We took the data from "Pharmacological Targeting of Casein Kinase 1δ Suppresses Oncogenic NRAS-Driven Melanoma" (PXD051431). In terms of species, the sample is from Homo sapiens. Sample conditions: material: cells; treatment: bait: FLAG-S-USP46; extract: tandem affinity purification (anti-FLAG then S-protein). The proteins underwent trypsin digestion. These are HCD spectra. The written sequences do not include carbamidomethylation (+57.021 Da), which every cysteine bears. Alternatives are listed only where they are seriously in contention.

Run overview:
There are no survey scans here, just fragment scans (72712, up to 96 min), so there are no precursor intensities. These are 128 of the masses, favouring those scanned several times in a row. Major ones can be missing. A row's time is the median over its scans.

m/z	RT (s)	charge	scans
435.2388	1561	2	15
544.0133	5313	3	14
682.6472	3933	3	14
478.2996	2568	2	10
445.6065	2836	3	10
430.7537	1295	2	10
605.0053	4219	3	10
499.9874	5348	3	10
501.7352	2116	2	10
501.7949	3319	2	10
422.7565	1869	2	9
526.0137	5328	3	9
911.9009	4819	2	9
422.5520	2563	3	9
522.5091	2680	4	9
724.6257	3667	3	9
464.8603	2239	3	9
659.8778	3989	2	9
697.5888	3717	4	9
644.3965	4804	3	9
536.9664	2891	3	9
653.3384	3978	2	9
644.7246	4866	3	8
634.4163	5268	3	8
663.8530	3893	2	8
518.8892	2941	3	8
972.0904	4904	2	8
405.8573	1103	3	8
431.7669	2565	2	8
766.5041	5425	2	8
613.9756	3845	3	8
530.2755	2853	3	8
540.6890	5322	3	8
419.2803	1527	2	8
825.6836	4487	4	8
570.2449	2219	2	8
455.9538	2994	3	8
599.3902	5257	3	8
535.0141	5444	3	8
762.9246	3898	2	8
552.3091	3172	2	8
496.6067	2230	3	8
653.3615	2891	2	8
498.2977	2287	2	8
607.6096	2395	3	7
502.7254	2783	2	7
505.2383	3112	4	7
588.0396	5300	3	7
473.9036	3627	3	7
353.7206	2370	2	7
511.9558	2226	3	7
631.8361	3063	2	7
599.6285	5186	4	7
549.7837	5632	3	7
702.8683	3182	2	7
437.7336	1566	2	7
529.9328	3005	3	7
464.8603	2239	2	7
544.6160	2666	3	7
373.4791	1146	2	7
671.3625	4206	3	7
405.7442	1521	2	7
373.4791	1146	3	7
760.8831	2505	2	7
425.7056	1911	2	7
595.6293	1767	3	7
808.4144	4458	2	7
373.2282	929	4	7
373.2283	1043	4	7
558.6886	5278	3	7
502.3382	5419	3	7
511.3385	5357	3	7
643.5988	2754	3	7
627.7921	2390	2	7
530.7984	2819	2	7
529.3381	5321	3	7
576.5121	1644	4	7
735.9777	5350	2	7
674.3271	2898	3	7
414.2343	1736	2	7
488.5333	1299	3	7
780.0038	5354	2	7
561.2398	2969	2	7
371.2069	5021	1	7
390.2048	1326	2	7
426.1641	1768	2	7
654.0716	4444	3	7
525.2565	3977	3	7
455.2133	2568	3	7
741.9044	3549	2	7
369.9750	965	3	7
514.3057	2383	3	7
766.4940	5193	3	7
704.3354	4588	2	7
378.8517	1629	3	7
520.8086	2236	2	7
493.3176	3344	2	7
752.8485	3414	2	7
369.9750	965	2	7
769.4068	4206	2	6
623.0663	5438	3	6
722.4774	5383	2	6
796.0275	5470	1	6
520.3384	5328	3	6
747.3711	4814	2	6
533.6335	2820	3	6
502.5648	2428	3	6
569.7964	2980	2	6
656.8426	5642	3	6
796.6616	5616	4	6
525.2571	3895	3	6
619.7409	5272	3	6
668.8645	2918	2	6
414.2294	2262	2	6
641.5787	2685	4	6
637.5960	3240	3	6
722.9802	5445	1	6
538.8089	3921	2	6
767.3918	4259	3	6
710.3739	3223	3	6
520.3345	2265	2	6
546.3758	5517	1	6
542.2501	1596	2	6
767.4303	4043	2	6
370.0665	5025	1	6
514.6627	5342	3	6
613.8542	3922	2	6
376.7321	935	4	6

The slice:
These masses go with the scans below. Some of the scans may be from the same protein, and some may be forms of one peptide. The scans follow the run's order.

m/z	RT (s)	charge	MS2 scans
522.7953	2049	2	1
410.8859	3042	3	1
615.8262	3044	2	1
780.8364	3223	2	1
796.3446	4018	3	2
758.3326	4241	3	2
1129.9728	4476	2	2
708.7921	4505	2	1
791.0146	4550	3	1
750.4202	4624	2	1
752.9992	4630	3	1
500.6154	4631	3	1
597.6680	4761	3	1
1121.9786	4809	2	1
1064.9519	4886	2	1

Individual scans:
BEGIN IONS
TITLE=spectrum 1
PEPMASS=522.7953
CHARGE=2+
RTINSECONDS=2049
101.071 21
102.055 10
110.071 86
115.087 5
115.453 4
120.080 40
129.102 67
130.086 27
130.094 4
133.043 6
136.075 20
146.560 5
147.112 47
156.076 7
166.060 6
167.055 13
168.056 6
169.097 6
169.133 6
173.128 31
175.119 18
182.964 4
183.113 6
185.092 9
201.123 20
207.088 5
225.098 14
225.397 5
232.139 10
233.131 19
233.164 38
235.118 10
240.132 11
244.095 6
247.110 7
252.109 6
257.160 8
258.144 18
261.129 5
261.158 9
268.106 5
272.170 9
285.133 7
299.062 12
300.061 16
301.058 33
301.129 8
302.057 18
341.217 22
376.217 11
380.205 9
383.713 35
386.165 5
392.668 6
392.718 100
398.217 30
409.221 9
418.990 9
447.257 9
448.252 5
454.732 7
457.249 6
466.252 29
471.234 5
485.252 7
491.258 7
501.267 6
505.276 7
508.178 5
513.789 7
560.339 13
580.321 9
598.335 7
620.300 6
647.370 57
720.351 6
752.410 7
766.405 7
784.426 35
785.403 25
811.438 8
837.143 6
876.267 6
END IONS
Possible identities: {"LFHSIATQK": "99%"}
Peak labels:
y(1)	147.11
y(3)	376.22
y(4)	447.26
y(5)	560.34
y(6)	647.37
y(7)	784.43
y(7)++	392.72
y(8)++	466.25
b(2)	261.16
b(3)	398.22
b(4)	485.25
b(5)	598.34
y(1)-H2O	129.10
y(1)-NH3	130.09
y(2)-H2O	257.16
y(2)-NH3	258.14
y(7)-H2O++	383.71
y(8)-H2O++	457.25
b(3)-H2O	380.21
b(5)-H2O	580.32
b(7)-H2O	752.41
a(2)	233.16
precursor-H2O++	513.79
internal SI-CO	173.13
internal SI-H2O	183.11
internal SI	201.12
internal HS-H2O	207.09
internal HS	225.10
internal FH	285.13
internal HSIA	409.22
imm Q	101.07
imm H	110.07
imm F	120.08

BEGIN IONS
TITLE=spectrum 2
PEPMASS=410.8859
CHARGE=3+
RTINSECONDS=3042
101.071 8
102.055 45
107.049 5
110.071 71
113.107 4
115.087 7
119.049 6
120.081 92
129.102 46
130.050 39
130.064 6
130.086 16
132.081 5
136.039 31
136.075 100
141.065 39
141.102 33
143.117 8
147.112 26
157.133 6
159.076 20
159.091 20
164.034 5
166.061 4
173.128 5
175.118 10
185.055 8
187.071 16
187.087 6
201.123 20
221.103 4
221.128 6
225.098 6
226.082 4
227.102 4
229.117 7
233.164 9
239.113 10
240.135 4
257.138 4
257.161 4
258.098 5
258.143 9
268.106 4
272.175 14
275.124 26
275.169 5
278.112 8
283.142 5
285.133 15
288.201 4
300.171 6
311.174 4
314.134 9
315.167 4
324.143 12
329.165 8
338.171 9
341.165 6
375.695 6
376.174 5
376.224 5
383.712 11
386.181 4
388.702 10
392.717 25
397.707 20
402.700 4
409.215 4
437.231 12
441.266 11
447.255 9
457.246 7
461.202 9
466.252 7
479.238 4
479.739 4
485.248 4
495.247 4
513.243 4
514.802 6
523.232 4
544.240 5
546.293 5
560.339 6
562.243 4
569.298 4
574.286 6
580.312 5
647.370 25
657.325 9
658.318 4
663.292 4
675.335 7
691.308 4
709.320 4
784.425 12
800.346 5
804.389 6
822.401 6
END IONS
Compared with scan 1, the neutral mass is about 186.06 Da heavier. The peaks in common include scan 1's y(1), y(4), y(5), y(6), y(7), y(7)++ and y(8)++.
Possible identities: {"ADLFHSIATQK": "99%"}
Peak labels:
y(1)	147.11
y(2)	275.17
y(4)	447.26
y(5)	560.34
y(6)	647.37
y(7)	784.43
y(7)++	392.72
y(8)++	466.25
y(10)++	580.31
b(2)	187.07
y(1)-H2O	129.10
y(1)-NH3	130.09
y(2)-H2O	257.16
y(2)-NH3	258.14
y(7)-H2O++	383.71
y(8)-H2O++	457.25
a(2)	159.08
internal HSIA	409.22
internal LFHS	485.25
internal DLFH	513.24
imm Q	101.07
imm H	110.07
imm F	120.08

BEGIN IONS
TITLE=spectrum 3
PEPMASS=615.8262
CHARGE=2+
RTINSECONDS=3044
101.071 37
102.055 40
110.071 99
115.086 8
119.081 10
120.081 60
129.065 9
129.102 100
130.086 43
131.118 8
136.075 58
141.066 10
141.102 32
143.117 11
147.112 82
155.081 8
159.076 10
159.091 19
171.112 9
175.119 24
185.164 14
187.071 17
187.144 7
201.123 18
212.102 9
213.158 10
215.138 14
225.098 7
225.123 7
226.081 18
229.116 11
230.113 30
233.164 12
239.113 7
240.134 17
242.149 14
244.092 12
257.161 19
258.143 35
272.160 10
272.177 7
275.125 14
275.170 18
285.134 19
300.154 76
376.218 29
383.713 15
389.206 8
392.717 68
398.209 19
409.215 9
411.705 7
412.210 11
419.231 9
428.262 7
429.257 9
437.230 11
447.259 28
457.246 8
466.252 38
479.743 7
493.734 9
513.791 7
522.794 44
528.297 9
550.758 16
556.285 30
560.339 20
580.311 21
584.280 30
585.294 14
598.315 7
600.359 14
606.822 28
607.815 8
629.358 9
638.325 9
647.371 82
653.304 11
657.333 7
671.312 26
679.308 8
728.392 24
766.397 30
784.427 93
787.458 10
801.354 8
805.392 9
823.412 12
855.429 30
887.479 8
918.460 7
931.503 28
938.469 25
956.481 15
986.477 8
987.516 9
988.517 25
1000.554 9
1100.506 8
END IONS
Same neutral mass as scan 2, in a different charge state and at about the same time. Recurring here: scan 2's y(2), y(4), y(5), y(6), y(7), y(7)++, y(8)++ and y(10)++.
Possible identities: {"ADLFHSIATQK": "99%"}
Peak labels:
y(1)	147.11
y(2)	275.17
y(3)	376.22
y(4)	447.26
y(5)	560.34
y(6)	647.37
y(7)	784.43
y(7)++	392.72
y(8)	931.50
y(8)++	466.25
y(9)++	522.79
y(10)++	580.31
b(2)	187.07
b(3)	300.15
b(5)	584.28
b(6)	671.31
b(8)	855.43
b(9)	956.48
y(1)-H2O	129.10
y(1)-NH3	130.09
y(2)-H2O	257.16
y(2)-NH3	258.14
y(6)-H2O	629.36
y(7)-H2O++	383.71
y(8)-H2O++	457.25
y(9)-H2O++	513.79
b(6)-H2O	653.30
b(9)-H2O	938.47
a(2)	159.08
a(3)	272.16
a(5)	556.29
precursor-H2O++	606.82
internal SI	201.12
internal TQ-H2O	212.10
internal HS	225.10
internal DL	229.12
internal TQ	230.11
internal FH	285.13
internal HSIA	409.22
imm Q	101.07
imm H	110.07
imm F	120.08

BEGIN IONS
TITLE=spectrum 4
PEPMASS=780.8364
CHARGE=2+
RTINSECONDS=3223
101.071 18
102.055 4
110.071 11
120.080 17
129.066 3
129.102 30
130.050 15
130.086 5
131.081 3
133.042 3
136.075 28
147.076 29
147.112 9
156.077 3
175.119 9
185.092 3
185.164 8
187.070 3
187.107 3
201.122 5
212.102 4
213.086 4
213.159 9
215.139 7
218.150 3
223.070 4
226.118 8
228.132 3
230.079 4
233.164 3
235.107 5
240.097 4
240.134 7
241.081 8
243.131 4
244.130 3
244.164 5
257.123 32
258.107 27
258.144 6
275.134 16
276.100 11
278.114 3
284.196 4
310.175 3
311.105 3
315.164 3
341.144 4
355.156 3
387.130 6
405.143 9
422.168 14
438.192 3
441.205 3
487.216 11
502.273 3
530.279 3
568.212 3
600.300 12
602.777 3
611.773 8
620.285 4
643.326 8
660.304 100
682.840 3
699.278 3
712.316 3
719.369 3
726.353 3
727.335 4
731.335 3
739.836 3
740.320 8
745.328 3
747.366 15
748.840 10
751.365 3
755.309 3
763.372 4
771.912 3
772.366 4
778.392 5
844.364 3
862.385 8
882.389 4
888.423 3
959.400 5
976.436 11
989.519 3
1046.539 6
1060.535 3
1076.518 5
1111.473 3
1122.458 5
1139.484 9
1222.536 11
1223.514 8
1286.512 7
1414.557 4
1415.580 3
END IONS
Possible identities: {"KENDLFDNYM[Oxidation]QQ": "99%"}
Peak labels:
y(1)	147.08
y(2)	275.13
y(3)	422.17
y(5)	699.28
b(2)	258.14
b(4)	487.22
b(5)	600.30
b(6)	747.37
b(7)	862.39
b(8)	976.44
b(9)	1139.48
b(10)	1286.51
y(1)-H2O	129.07
y(1)-NH3	130.05
y(2)-H2O	257.12
y(2)-NH3	258.11
y(3)-NH3	405.14
y(4)-NH3	568.21
y(11)-H2O	1414.56
b(2)-H2O	240.13
b(3)-NH3	355.16
b(8)-NH3	959.40
b(9)-NH3	1122.46
b(10)-CH4SO	1222.54
a(6)	719.37
imm Q	101.07
imm E	102.06
imm F	120.08
imm Y	136.08

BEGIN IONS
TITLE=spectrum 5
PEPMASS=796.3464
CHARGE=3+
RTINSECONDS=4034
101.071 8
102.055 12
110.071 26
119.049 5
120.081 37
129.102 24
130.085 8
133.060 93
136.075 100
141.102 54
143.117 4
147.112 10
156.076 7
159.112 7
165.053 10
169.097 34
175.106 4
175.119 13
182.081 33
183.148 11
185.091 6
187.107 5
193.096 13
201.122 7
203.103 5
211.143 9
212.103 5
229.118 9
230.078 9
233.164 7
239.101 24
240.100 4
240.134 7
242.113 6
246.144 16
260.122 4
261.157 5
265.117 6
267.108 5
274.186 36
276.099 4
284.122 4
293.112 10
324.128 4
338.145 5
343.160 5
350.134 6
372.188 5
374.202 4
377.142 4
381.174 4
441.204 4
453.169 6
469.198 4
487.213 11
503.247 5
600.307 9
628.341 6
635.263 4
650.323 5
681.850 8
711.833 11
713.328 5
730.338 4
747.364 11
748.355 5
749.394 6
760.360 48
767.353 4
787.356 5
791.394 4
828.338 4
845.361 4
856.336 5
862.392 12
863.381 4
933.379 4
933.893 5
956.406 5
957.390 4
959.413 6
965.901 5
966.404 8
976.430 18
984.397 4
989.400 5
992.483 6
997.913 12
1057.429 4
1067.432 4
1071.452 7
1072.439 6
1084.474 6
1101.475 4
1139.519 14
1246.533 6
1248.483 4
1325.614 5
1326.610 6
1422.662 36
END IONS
Relative to scan 4, the neutral mass is about 826.36 Da heavier. Shared peaks include that scan's b(4), b(5), b(6), b(7) and b(8). Moved by the same mass: that scan's y(2) to 1101.48 (y(9) here).
Possible identities: {"KENDLFDNYM[Oxidation]QQDAHEFLN": "99%"}
Peak labels:
y(1)	133.06
y(2)	246.14
y(6)	730.34
y(9)	1101.48
b(3)	372.19
b(4)	487.21
b(5)	600.31
b(6)	747.36
b(7)	862.39
b(8)	976.43
b(9)	1139.52
b(15)++	933.38
b(16)++	997.91
b(17)++	1071.45
y(2)-NH3	229.12
y(6)-NH3	713.33
y(7)-NH3	828.34
y(8)-NH3	956.41
y(9)-NH3	1084.47
b(2)-H2O	240.13
b(4)-H2O	469.20
b(7)-NH3	845.36
b(8)-NH3	959.41
b(10)-NH3++	635.26
b(14)-NH3++	856.34
b(16)-NH3++	989.40
internal DAH	324.13
internal AHE	338.15
internal NDL	343.16
internal FDN	377.14
internal DAHE	453.17
imm Q	101.07
imm E	102.06
imm H	110.07
imm F	120.08
imm Y	136.08

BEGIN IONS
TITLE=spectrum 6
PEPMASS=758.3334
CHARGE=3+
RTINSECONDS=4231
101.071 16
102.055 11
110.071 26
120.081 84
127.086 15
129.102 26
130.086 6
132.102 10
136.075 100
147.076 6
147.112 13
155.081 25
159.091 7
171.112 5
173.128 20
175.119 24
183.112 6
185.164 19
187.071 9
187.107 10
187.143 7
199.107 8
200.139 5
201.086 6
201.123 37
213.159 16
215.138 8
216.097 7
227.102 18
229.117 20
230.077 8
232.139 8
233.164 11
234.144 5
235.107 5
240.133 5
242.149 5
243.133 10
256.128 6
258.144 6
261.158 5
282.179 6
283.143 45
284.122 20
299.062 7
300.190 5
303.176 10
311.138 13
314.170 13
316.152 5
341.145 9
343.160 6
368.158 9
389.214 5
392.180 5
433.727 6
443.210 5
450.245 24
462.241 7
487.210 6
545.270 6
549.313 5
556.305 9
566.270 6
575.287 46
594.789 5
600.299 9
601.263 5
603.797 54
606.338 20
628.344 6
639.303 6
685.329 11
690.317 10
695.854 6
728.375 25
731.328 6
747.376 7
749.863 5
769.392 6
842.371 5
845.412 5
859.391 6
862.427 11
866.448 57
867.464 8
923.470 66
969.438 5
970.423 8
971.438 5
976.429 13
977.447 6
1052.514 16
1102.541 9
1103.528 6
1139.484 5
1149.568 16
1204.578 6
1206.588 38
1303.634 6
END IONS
Compared with scan 5, the neutral mass is about 114.04 Da lighter. Shared peaks include that scan's b(4), b(5), b(6) and b(8). Moved by the same mass: scan 5's b(3) to 258.14 (b(2) here), y(2) to 132.10 (y(1) here).
Possible identities: {"KENDLFDNYM[Oxidation]QQDAHEFL": "95%"}
Peak labels:
y(1)	132.10
y(4)	545.27
y(6)	731.33
y(7)	859.39
b(2)	258.14
b(4)	487.21
b(5)	600.30
b(6)	747.38
b(8)	976.43
b(9)	1139.48
y(2)-H2O	261.16
y(7)-NH3	842.37
y(8)-H2O	969.44
y(8)-NH3	970.42
b(2)-H2O	240.13
b(4)-H2O++	235.11
internal NDL	343.16
imm Q	101.07
imm E	102.06
imm H	110.07
imm F	120.08
imm Y	136.08

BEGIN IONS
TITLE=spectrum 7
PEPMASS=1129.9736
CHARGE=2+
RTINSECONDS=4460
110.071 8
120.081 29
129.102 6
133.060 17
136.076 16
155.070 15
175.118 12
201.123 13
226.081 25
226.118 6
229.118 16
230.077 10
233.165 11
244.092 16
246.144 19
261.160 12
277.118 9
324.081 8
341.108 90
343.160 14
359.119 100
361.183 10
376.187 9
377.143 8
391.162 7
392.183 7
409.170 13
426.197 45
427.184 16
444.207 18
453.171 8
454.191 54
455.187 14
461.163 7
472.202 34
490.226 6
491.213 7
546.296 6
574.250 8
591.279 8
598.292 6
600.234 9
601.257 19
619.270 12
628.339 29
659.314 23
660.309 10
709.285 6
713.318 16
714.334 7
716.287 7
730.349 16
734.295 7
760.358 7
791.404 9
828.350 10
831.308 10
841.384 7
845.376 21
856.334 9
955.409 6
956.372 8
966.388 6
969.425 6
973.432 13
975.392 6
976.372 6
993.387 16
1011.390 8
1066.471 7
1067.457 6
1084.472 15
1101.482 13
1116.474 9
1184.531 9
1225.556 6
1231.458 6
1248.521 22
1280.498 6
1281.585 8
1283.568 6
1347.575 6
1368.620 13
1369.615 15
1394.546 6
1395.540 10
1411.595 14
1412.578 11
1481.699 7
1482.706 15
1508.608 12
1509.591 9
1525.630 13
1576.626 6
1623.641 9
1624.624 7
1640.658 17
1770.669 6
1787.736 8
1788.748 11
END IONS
Compared with scan 5, the neutral mass is about 128.08 Da lighter. The peaks in common include that scan's y(1), y(2), y(6) and y(9). Moved by the same mass: that scan's b(4) to 359.12 (b(3) here), b(6) to 619.27 (b(5) here), b(7) to 734.30 (b(6) here).
Possible identities: {"ENDLFDNYM[Oxidation]QQDAHEFLN": "99%"}
Peak labels:
y(1)	133.06
y(2)	246.14
y(5)	659.31
y(6)	730.35
y(7)	845.38
y(8)	973.43
y(9)	1101.48
y(10)	1248.52
y(11)	1411.60
y(12)	1525.63
y(13)	1640.66
y(14)	1787.74
b(2)	244.09
b(3)	359.12
b(4)	472.20
b(5)	619.27
b(6)	734.30
y(2)-NH3	229.12
y(3)-NH3	376.19
y(6)-NH3	713.32
y(7)-NH3	828.35
y(9)-NH3	1084.47
y(10)-CH4SO	1184.53
y(12)-NH3	1508.61
y(13)-NH3	1623.64
b(2)-H2O	226.08
b(3)-H2O	341.11
b(4)-H2O	454.19
b(5)-H2O	601.26
b(6)-H2O	716.29
b(7)-NH3	831.31
b(8)-H2O	993.39
a(4)	444.21
a(5)	591.28
internal ND	230.08
internal LF-CO	233.17
internal LF	261.16
internal EF	277.12
internal NDL	343.16
internal FDN	377.14
internal DAHE	453.17
internal NDLF	490.23
internal DLFD	491.21
imm H	110.07
imm F	120.08
imm Y	136.08
y(14) isotope	1788.75

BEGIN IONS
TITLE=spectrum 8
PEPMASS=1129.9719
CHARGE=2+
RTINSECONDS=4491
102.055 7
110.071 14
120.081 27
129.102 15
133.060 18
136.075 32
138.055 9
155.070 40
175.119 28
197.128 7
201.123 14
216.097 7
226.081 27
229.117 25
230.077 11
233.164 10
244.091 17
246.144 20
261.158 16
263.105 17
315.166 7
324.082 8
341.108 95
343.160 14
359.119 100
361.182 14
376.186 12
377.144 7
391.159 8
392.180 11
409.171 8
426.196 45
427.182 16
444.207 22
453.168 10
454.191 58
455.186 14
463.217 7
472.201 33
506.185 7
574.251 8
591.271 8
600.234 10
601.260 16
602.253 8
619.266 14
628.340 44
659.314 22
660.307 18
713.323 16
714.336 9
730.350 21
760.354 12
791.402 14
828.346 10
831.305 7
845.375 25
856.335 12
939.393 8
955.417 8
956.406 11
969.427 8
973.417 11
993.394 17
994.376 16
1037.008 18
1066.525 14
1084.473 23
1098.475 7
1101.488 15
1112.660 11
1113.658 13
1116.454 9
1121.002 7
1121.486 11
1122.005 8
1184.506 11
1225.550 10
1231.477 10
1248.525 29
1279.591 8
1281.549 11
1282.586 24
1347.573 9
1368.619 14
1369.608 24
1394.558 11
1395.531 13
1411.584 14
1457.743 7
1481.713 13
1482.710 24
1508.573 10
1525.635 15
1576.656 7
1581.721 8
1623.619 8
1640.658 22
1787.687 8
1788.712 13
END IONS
The same precursor as scan 7. The peaks in common include scan 7's y(5), y(6), y(7), y(9), y(10), y(11), y(12) and y(13).
Possible identities: {"ENDLFDNYM[Oxidation]QQDAHEFLN": "99%"}
Peak labels:
y(1)	133.06
y(2)	246.14
y(5)	659.31
y(6)	730.35
y(7)	845.38
y(9)	1101.49
y(10)	1248.53
y(11)	1411.58
y(12)	1525.64
y(13)	1640.66
b(2)	244.09
b(3)	359.12
b(4)	472.20
b(5)	619.27
y(2)-NH3	229.12
y(3)-NH3	376.19
y(6)-NH3	713.32
y(7)-NH3	828.35
y(8)-H2O	955.42
y(8)-NH3	956.41
y(9)-NH3	1084.47
y(11)-NH3	1394.56
y(13)-CH4SO	1576.66
y(13)-NH3	1623.62
b(2)-H2O	226.08
b(3)-H2O	341.11
b(4)-H2O	454.19
b(5)-H2O	601.26
b(7)-NH3	831.31
b(8)-H2O	993.39
b(8)-NH3	994.38
a(1)	102.06
a(2)	216.10
a(4)	444.21
a(5)	591.27
internal ND	230.08
internal LF-CO	233.16
internal LF	261.16
internal NDL	343.16
internal FDN	377.14
internal DAHE	453.17
imm H	110.07
imm F	120.08
imm Y	136.08

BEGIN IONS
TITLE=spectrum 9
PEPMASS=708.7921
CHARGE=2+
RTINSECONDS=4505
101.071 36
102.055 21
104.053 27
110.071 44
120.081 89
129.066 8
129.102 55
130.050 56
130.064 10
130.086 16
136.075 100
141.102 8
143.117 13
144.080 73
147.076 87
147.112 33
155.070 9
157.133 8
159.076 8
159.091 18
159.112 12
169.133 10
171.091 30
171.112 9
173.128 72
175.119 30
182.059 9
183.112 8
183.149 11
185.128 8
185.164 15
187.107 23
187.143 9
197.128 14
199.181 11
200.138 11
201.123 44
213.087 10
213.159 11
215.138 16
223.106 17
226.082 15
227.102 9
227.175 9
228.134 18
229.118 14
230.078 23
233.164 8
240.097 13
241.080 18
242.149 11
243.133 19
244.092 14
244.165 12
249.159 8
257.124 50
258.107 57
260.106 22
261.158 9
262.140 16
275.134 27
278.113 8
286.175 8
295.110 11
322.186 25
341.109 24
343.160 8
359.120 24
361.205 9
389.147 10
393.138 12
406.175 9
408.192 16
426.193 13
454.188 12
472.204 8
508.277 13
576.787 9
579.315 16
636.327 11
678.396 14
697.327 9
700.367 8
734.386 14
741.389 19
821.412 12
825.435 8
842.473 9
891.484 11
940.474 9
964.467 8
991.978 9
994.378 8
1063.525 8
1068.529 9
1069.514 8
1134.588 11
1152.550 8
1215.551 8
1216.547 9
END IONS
Relative to scan 8, this peptide measures about 842.36 Da lighter. The peaks in common include that scan's b(2), b(3) and b(4). Shifted by that mass: scan 8's y(10) to 406.18 (y(3) here).
Possible identities: {"ENDLFDNYMQQ": "99%"}
Peak labels:
y(1)	147.08
y(2)	275.13
y(3)	406.18
b(2)	244.09
b(3)	359.12
b(4)	472.20
y(1)-H2O	129.07
y(1)-NH3	130.05
y(2)-H2O	257.12
y(2)-NH3	258.11
y(3)-NH3	389.15
b(2)-H2O	226.08
b(3)-H2O	341.11
b(4)-H2O	454.19
b(8)-NH3	994.38
a(1)	102.06
internal NDL	343.16
internal DNY	393.14
imm Q	101.07
imm M	104.05
imm F	120.08
imm Y	136.08

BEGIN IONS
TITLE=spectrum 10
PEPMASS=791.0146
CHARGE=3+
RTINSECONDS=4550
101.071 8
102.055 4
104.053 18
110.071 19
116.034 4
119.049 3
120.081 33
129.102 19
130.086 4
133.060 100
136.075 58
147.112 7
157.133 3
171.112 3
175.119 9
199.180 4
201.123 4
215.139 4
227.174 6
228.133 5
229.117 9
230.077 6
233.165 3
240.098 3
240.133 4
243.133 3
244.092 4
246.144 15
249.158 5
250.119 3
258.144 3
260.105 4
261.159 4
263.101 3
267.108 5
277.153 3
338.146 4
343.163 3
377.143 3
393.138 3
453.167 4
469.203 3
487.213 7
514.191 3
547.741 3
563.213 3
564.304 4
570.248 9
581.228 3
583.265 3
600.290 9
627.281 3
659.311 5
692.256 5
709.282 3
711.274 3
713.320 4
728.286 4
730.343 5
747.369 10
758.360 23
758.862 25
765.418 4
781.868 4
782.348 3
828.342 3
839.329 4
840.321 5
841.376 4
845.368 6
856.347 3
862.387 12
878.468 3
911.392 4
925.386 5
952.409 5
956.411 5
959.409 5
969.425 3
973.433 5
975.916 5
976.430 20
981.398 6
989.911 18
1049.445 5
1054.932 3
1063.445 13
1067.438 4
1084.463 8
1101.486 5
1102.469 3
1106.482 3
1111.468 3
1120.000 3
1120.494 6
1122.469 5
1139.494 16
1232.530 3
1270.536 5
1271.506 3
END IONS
Against scan 5, this peptide measures about 16.00 Da lighter. Shared peaks include scan 5's b(6), b(7), b(8), b(9), y(1), y(2), y(6) and y(9). Shifted by that mass, divided by the ion's charge: that scan's b(15)++ to 925.39, b(16)++ to 989.91, b(17)++ to 1063.45.
Possible identities: {"KENDLFDNYMQQDAHEFLN": "99%"}
Peak labels:
y(1)	133.06
y(2)	246.14
y(5)	659.31
y(6)	730.34
y(7)	845.37
y(8)	973.43
y(9)	1101.49
y(10)	1232.53
b(2)	258.14
b(4)	487.21
b(5)	600.29
b(6)	747.37
b(7)	862.39
b(8)	976.43
b(9)	1139.49
b(9)++	570.25
b(10)	1270.54
b(15)++	925.39
b(16)++	989.91
b(17)++	1063.45
b(18)++	1120.00
y(1)-NH3	116.03
y(2)-H2O	228.13
y(2)-NH3	229.12
y(6)-NH3	713.32
y(7)-NH3	828.34
y(8)-NH3	956.41
y(9)-NH3	1084.46
b(2)-H2O	240.13
b(4)-H2O	469.20
b(5)-NH3	583.27
b(8)-NH3	959.41
b(9)-NH3	1122.47
b(16)-NH3++	981.40
b(17)-NH3++	1054.93
b(18)-NH3++	1111.47
internal ND	230.08
internal LF-CO	233.17
internal EN	244.09
internal MQ	260.11
internal LF	261.16
internal FD	263.10
internal HE	267.11
internal AHE	338.15
internal FDN	377.14
internal DNY	393.14
internal DAHE	453.17
imm Q	101.07
imm E	102.06
imm M	104.05
imm H	110.07
imm F	120.08
imm Y	136.08
b(18)++ isotope	1120.49

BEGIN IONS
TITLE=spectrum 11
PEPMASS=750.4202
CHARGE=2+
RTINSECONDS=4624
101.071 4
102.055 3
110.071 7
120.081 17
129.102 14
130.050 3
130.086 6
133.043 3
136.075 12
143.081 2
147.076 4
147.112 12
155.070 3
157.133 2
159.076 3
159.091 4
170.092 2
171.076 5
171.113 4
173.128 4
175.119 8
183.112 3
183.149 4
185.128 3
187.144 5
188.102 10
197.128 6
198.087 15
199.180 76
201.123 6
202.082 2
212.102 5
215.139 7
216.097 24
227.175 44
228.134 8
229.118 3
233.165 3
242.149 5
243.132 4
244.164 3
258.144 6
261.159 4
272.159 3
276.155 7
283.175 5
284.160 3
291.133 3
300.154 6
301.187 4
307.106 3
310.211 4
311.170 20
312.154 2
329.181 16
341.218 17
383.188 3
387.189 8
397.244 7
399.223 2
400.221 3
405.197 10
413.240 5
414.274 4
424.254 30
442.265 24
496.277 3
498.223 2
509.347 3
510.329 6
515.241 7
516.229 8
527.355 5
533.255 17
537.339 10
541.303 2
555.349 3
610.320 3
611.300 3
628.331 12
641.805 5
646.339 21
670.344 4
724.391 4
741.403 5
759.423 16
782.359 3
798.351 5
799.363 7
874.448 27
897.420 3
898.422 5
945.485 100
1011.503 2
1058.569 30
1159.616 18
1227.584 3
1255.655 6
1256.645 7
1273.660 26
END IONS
Possible identities: {"LLNTIADILQEEK": "99%"}
Peak labels:
y(1)	147.11
y(2)	276.16
y(3)	405.20
y(4)	533.26
y(5)	646.34
y(6)	759.42
y(7)	874.45
y(8)	945.49
y(9)	1058.57
y(10)	1159.62
y(11)	1273.66
b(2)	227.18
b(3)	341.22
b(4)	442.27
b(5)	555.35
y(1)-H2O	129.10
y(1)-NH3	130.09
y(2)-H2O	258.14
y(3)-H2O	387.19
y(4)-H2O	515.24
y(4)-NH3	516.23
y(5)-H2O	628.33
y(11)-H2O	1255.66
b(4)-H2O	424.25
b(5)-H2O	537.34
b(7)-NH3	724.39
a(2)	199.18
a(5)	527.36
internal IA-CO	157.13
internal IA	185.13
internal TI-CO	187.14
internal NT-CO	188.10
internal TI-H2O	197.13
internal NT-H2O	198.09
internal DI-CO	201.12
internal TI	215.14
internal NT	216.10
internal LN	228.13
internal DI	229.12
internal LQ	242.15
internal IAD	300.15
internal LNT-H2O	311.17
internal LNT	329.18
internal NTIA	400.22
internal IADI	413.24
imm Q	101.07
imm E	102.06

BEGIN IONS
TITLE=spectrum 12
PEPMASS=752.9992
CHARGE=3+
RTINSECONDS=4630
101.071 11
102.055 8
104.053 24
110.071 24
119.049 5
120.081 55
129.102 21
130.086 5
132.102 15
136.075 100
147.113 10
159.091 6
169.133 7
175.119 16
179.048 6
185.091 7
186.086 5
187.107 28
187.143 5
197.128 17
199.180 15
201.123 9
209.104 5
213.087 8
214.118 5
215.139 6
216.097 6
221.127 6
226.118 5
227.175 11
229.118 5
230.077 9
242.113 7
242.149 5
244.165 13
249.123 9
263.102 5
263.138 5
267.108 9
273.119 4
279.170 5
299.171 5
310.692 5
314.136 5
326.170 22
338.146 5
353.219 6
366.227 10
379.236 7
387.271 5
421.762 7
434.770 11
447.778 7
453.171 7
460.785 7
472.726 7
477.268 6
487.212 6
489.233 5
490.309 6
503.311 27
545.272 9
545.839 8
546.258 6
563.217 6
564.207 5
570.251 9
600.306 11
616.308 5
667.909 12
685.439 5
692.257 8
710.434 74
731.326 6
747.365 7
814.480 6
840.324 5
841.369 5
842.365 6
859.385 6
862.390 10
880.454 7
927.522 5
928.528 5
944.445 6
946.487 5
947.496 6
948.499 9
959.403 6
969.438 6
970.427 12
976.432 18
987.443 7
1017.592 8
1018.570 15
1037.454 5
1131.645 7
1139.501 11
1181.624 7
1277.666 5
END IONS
Relative to scan 6, this peptide measures about 16.00 Da lighter. Recurring here: scan 6's b(5), b(6), b(8), b(9), y(1), y(4), y(6) and y(7).
Possible identities: {"KENDLFDNYMQQDAHEFL": "99%"}
Peak labels:
y(1)	132.10
y(2)	279.17
y(4)	545.27
y(5)	616.31
y(6)	731.33
y(7)	859.39
y(8)	987.44
b(4)	487.21
b(5)	600.31
b(6)	747.37
b(7)	862.39
b(8)	976.43
b(9)	1139.50
b(9)++	570.25
y(7)-H2O	841.37
y(7)-NH3	842.37
y(8)-H2O	969.44
y(8)-NH3	970.43
b(8)-NH3	959.40
internal AHE	338.15
internal DAHE	453.17
imm Q	101.07
imm E	102.06
imm M	104.05
imm H	110.07
imm F	120.08
imm Y	136.08

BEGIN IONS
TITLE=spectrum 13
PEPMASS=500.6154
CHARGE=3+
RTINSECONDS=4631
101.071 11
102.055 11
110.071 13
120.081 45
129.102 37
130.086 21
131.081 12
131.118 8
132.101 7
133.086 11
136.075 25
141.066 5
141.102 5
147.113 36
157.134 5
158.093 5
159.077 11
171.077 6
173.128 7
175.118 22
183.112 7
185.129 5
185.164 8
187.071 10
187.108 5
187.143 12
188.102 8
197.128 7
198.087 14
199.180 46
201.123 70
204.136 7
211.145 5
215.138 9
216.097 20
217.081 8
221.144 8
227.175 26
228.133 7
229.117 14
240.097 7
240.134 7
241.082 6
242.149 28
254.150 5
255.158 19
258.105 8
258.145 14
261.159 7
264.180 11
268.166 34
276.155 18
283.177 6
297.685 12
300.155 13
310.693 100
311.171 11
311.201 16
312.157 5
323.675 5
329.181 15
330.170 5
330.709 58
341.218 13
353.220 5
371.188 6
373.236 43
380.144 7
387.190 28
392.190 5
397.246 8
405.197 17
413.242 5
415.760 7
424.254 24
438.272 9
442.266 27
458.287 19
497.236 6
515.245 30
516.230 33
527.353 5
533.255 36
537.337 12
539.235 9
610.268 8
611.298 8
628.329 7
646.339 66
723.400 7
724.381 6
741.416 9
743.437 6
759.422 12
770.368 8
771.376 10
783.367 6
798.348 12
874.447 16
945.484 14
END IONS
The same neutral mass as scan 11, at another charge and at about the same time. The peaks in common include scan 11's y(1), y(2), y(3), y(4), y(5), y(6), y(7) and y(8).
Possible identities: {"LLNTIADILQEEK": "99%"}
Peak labels:
y(1)	147.11
y(2)	276.16
y(3)	405.20
y(4)	533.26
y(5)	646.34
y(5)++	323.68
y(6)	759.42
y(7)	874.45
y(8)	945.48
b(2)	227.18
b(3)	341.22
b(4)	442.27
b(7)	741.42
y(1)-H2O	129.10
y(1)-NH3	130.09
y(2)-H2O	258.15
y(3)-H2O	387.19
y(4)-H2O	515.25
y(4)-NH3	516.23
y(5)-H2O	628.33
b(4)-H2O	424.25
b(5)-H2O	537.34
b(7)-H2O	723.40
b(7)-NH3	724.38
a(2)	199.18
internal IAD	300.16
internal LNT-H2O	311.17
internal LNT	329.18
internal IADI	413.24
imm Q	101.07
imm E	102.06

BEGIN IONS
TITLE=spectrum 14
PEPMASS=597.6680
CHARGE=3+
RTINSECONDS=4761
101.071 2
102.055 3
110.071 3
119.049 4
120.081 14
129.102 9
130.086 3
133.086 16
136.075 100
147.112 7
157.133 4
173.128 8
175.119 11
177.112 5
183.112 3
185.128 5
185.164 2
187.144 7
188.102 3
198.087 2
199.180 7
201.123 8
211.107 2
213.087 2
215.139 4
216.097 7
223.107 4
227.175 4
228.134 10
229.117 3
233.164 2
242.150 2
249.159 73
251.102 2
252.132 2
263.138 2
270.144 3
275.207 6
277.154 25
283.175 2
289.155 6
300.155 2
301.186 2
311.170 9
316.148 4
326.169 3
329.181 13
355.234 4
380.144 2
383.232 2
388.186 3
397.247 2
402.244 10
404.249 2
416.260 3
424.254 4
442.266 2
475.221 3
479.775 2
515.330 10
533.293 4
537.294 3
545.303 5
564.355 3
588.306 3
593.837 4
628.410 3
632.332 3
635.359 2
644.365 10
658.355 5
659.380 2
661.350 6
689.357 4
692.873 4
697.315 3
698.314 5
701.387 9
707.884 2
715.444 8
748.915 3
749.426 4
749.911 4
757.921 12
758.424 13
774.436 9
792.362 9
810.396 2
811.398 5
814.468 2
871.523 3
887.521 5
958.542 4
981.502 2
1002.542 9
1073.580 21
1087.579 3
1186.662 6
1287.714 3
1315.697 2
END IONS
Possible identities: {"YLLNTIADILQEEKK": "99%"}
Peak labels:
y(1)	147.11
y(2)	275.21
y(3)	404.25
y(4)	533.29
y(5)	661.35
y(6)	774.44
y(7)	887.52
y(8)	1002.54
y(9)	1073.58
y(9)++	537.29
y(10)	1186.66
y(10)++	593.84
y(11)	1287.71
y(11)++	644.37
y(12)++	701.39
y(13)++	757.92
y(14)++	814.47
b(2)	277.15
y(1)-H2O	129.10
y(1)-NH3	130.09
y(11)-H2O++	635.36
y(12)-NH3++	692.87
y(13)-H2O++	748.92
b(5)-NH3	588.31
a(2)	249.16
internal IA-CO	157.13
internal IA	185.13
internal TI-CO	187.14
internal NT-CO	188.10
internal NT-H2O	198.09
internal LL-CO	199.18
internal DI-CO	201.12
internal TI	215.14
internal NT	216.10
internal LL	227.18
internal LN	228.13
internal DI	229.12
internal LQ	242.15
internal IAD	300.16
internal LNT-H2O	311.17
internal LNT	329.18
internal ILQ	355.23
internal LLNT	442.27
imm Q	101.07
imm E	102.06
imm Y	136.08
y(13)++ isotope	758.42

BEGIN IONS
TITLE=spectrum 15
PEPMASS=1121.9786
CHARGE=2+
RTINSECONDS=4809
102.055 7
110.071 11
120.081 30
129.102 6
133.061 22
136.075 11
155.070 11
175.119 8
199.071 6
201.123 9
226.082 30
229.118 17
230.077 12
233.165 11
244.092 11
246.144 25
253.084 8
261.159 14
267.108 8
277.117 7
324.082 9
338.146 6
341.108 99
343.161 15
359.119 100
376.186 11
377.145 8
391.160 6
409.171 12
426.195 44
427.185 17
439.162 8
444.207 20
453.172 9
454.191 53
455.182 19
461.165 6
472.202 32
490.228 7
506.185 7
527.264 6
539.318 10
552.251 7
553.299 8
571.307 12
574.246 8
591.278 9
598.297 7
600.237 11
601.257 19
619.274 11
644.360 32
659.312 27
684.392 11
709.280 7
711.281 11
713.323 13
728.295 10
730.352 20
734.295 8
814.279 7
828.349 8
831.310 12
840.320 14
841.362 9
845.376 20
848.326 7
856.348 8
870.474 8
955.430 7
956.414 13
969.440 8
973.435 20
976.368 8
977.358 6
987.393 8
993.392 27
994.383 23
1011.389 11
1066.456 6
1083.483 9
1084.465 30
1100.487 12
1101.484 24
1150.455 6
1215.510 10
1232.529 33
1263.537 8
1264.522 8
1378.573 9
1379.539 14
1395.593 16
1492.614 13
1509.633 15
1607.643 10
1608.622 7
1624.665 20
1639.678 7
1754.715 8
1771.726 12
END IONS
Against scan 8, this peptide measures about 15.99 Da lighter. Shared peaks include that scan's b(4), b(5), y(1), y(2), y(5), y(6), y(7) and y(9). Moved by the same mass: scan 8's y(10) to 1232.53, y(11) to 1395.59, y(12) to 1509.63, y(13) to 1624.67.
Possible identities: {"ENDLFDNYMQQDAHEFLN": "99%"}
Peak labels:
y(1)	133.06
y(2)	246.14
y(5)	659.31
y(6)	730.35
y(7)	845.38
y(8)	973.44
y(9)	1101.48
y(10)	1232.53
y(11)	1395.59
y(12)	1509.63
y(13)	1624.67
y(14)	1771.73
b(2)	244.09
b(3)	359.12
b(4)	472.20
b(5)	619.27
b(6)	734.30
y(2)-NH3	229.12
y(3)-NH3	376.19
y(6)-NH3	713.32
y(7)-NH3	828.35
y(8)-H2O	955.43
y(8)-NH3	956.41
y(9)-H2O	1083.48
y(9)-NH3	1084.47
y(10)-NH3	1215.51
y(11)-NH3	1378.57
y(12)-NH3	1492.61
y(13)-NH3	1607.64
y(14)-NH3	1754.72
b(2)-H2O	226.08
b(3)-H2O	341.11
b(4)-H2O	454.19
b(5)-H2O	601.26
b(7)-NH3	831.31
b(8)-H2O	993.39
b(8)-NH3	994.38
a(1)	102.06
a(4)	444.21
a(5)	591.28
internal ND	230.08
internal LF-CO	233.17
internal LF	261.16
internal HE	267.11
internal EF	277.12
internal AHE	338.15
internal NDL	343.16
internal FDN	377.15
internal DAHE	453.17
internal NDLF	490.23
imm H	110.07
imm F	120.08
imm Y	136.08

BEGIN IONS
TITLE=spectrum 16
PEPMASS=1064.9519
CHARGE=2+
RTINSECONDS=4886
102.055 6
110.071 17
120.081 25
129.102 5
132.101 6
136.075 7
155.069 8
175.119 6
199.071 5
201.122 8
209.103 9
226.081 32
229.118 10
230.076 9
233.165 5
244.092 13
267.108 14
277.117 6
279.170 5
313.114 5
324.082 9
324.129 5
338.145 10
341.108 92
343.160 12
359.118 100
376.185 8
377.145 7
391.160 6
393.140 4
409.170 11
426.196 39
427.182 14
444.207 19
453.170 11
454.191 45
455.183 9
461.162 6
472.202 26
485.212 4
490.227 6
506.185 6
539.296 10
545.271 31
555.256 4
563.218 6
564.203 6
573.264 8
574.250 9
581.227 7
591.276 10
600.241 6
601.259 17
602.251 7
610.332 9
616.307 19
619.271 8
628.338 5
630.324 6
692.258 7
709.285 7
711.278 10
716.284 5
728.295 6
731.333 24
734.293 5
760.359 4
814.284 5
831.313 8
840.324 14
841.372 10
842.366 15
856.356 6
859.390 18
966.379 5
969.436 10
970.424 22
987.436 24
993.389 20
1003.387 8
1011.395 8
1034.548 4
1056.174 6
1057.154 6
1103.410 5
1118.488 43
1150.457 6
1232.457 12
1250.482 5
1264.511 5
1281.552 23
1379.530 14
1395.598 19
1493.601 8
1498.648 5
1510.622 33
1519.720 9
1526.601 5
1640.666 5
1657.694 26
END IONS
Compared with scan 15, the neutral mass is about 114.05 Da lighter. Shared peaks include that scan's b(2), b(3), b(4), b(5) and b(6). Shifted by that mass: scan 15's y(5) to 545.27 (y(4) here), y(6) to 616.31 (y(5) here), y(7) to 731.33 (y(6) here), y(8) to 859.39 (y(7) here), y(10) to 1118.49 (y(9) here).
Possible identities: {"ENDLFDNYMQQDAHEFL": "99%"}
Peak labels:
y(1)	132.10
y(2)	279.17
y(4)	545.27
y(5)	616.31
y(6)	731.33
y(7)	859.39
y(9)	1118.49
y(10)	1281.55
y(11)	1395.60
y(12)	1510.62
y(13)	1657.69
b(2)	244.09
b(3)	359.12
b(4)	472.20
b(5)	619.27
b(6)	734.29
b(8)	1011.40
y(7)-NH3	842.37
y(8)-H2O	969.44
y(8)-NH3	970.42
y(12)-NH3	1493.60
y(13)-NH3	1640.67
b(2)-H2O	226.08
b(3)-H2O	341.11
b(4)-H2O	454.19
b(5)-H2O	601.26
b(6)-H2O	716.28
b(7)-NH3	831.31
b(8)-H2O	993.39
a(1)	102.06
a(4)	444.21
a(5)	591.28
internal DL-CO	201.12
internal AH	209.10
internal DL	229.12
internal ND	230.08
internal HE	267.11
internal EF	277.12
internal DAH	324.13
internal AHE	338.15
internal NDL	343.16
internal DLF	376.19
internal FDN	377.15
internal DNY	393.14
internal DAHE	453.17
internal AHEF	485.21
internal NDLF	490.23
imm H	110.07
imm F	120.08
imm Y	136.08

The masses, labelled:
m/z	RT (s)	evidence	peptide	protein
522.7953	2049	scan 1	LFHSIATQK	USP46 (or a close relative)
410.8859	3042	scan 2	ADLFHSIATQK	USP46 (or a close relative)
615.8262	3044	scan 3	ADLFHSIATQK	USP46 (or a close relative)
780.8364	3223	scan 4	KENDLFDNYM[Oxidation]QQ	USP46
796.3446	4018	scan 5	KENDLFDNYM[Oxidation]QQDAHEFLN	USP46
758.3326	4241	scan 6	KENDLFDNYM[Oxidation]QQDAHEFL	USP46
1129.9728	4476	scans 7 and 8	ENDLFDNYM[Oxidation]QQDAHEFLN	USP46
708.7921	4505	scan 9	ENDLFDNYMQQ	USP46
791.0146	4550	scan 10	KENDLFDNYMQQDAHEFLN	USP46
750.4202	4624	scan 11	LLNTIADILQEEK	USP46
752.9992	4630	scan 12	KENDLFDNYMQQDAHEFL	USP46
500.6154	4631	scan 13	LLNTIADILQEEK	USP46
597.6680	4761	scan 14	YLLNTIADILQEEKK	USP46
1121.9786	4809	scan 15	ENDLFDNYMQQDAHEFLN	USP46
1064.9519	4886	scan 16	ENDLFDNYMQQDAHEFL	USP46

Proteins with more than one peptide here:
- Scans 1, 2, 3, 4, 5, 6, 7, 8, 9, 10, 11, 12, 13, 14, 15 and 16: 10 peptides of Ubiquitin carboxyl-terminal hydrolase 46 (USP46, P62068). These scans cover residues 81-91 and 108-141 of its 366 residues. 2 of the peptides could also come from a close relative.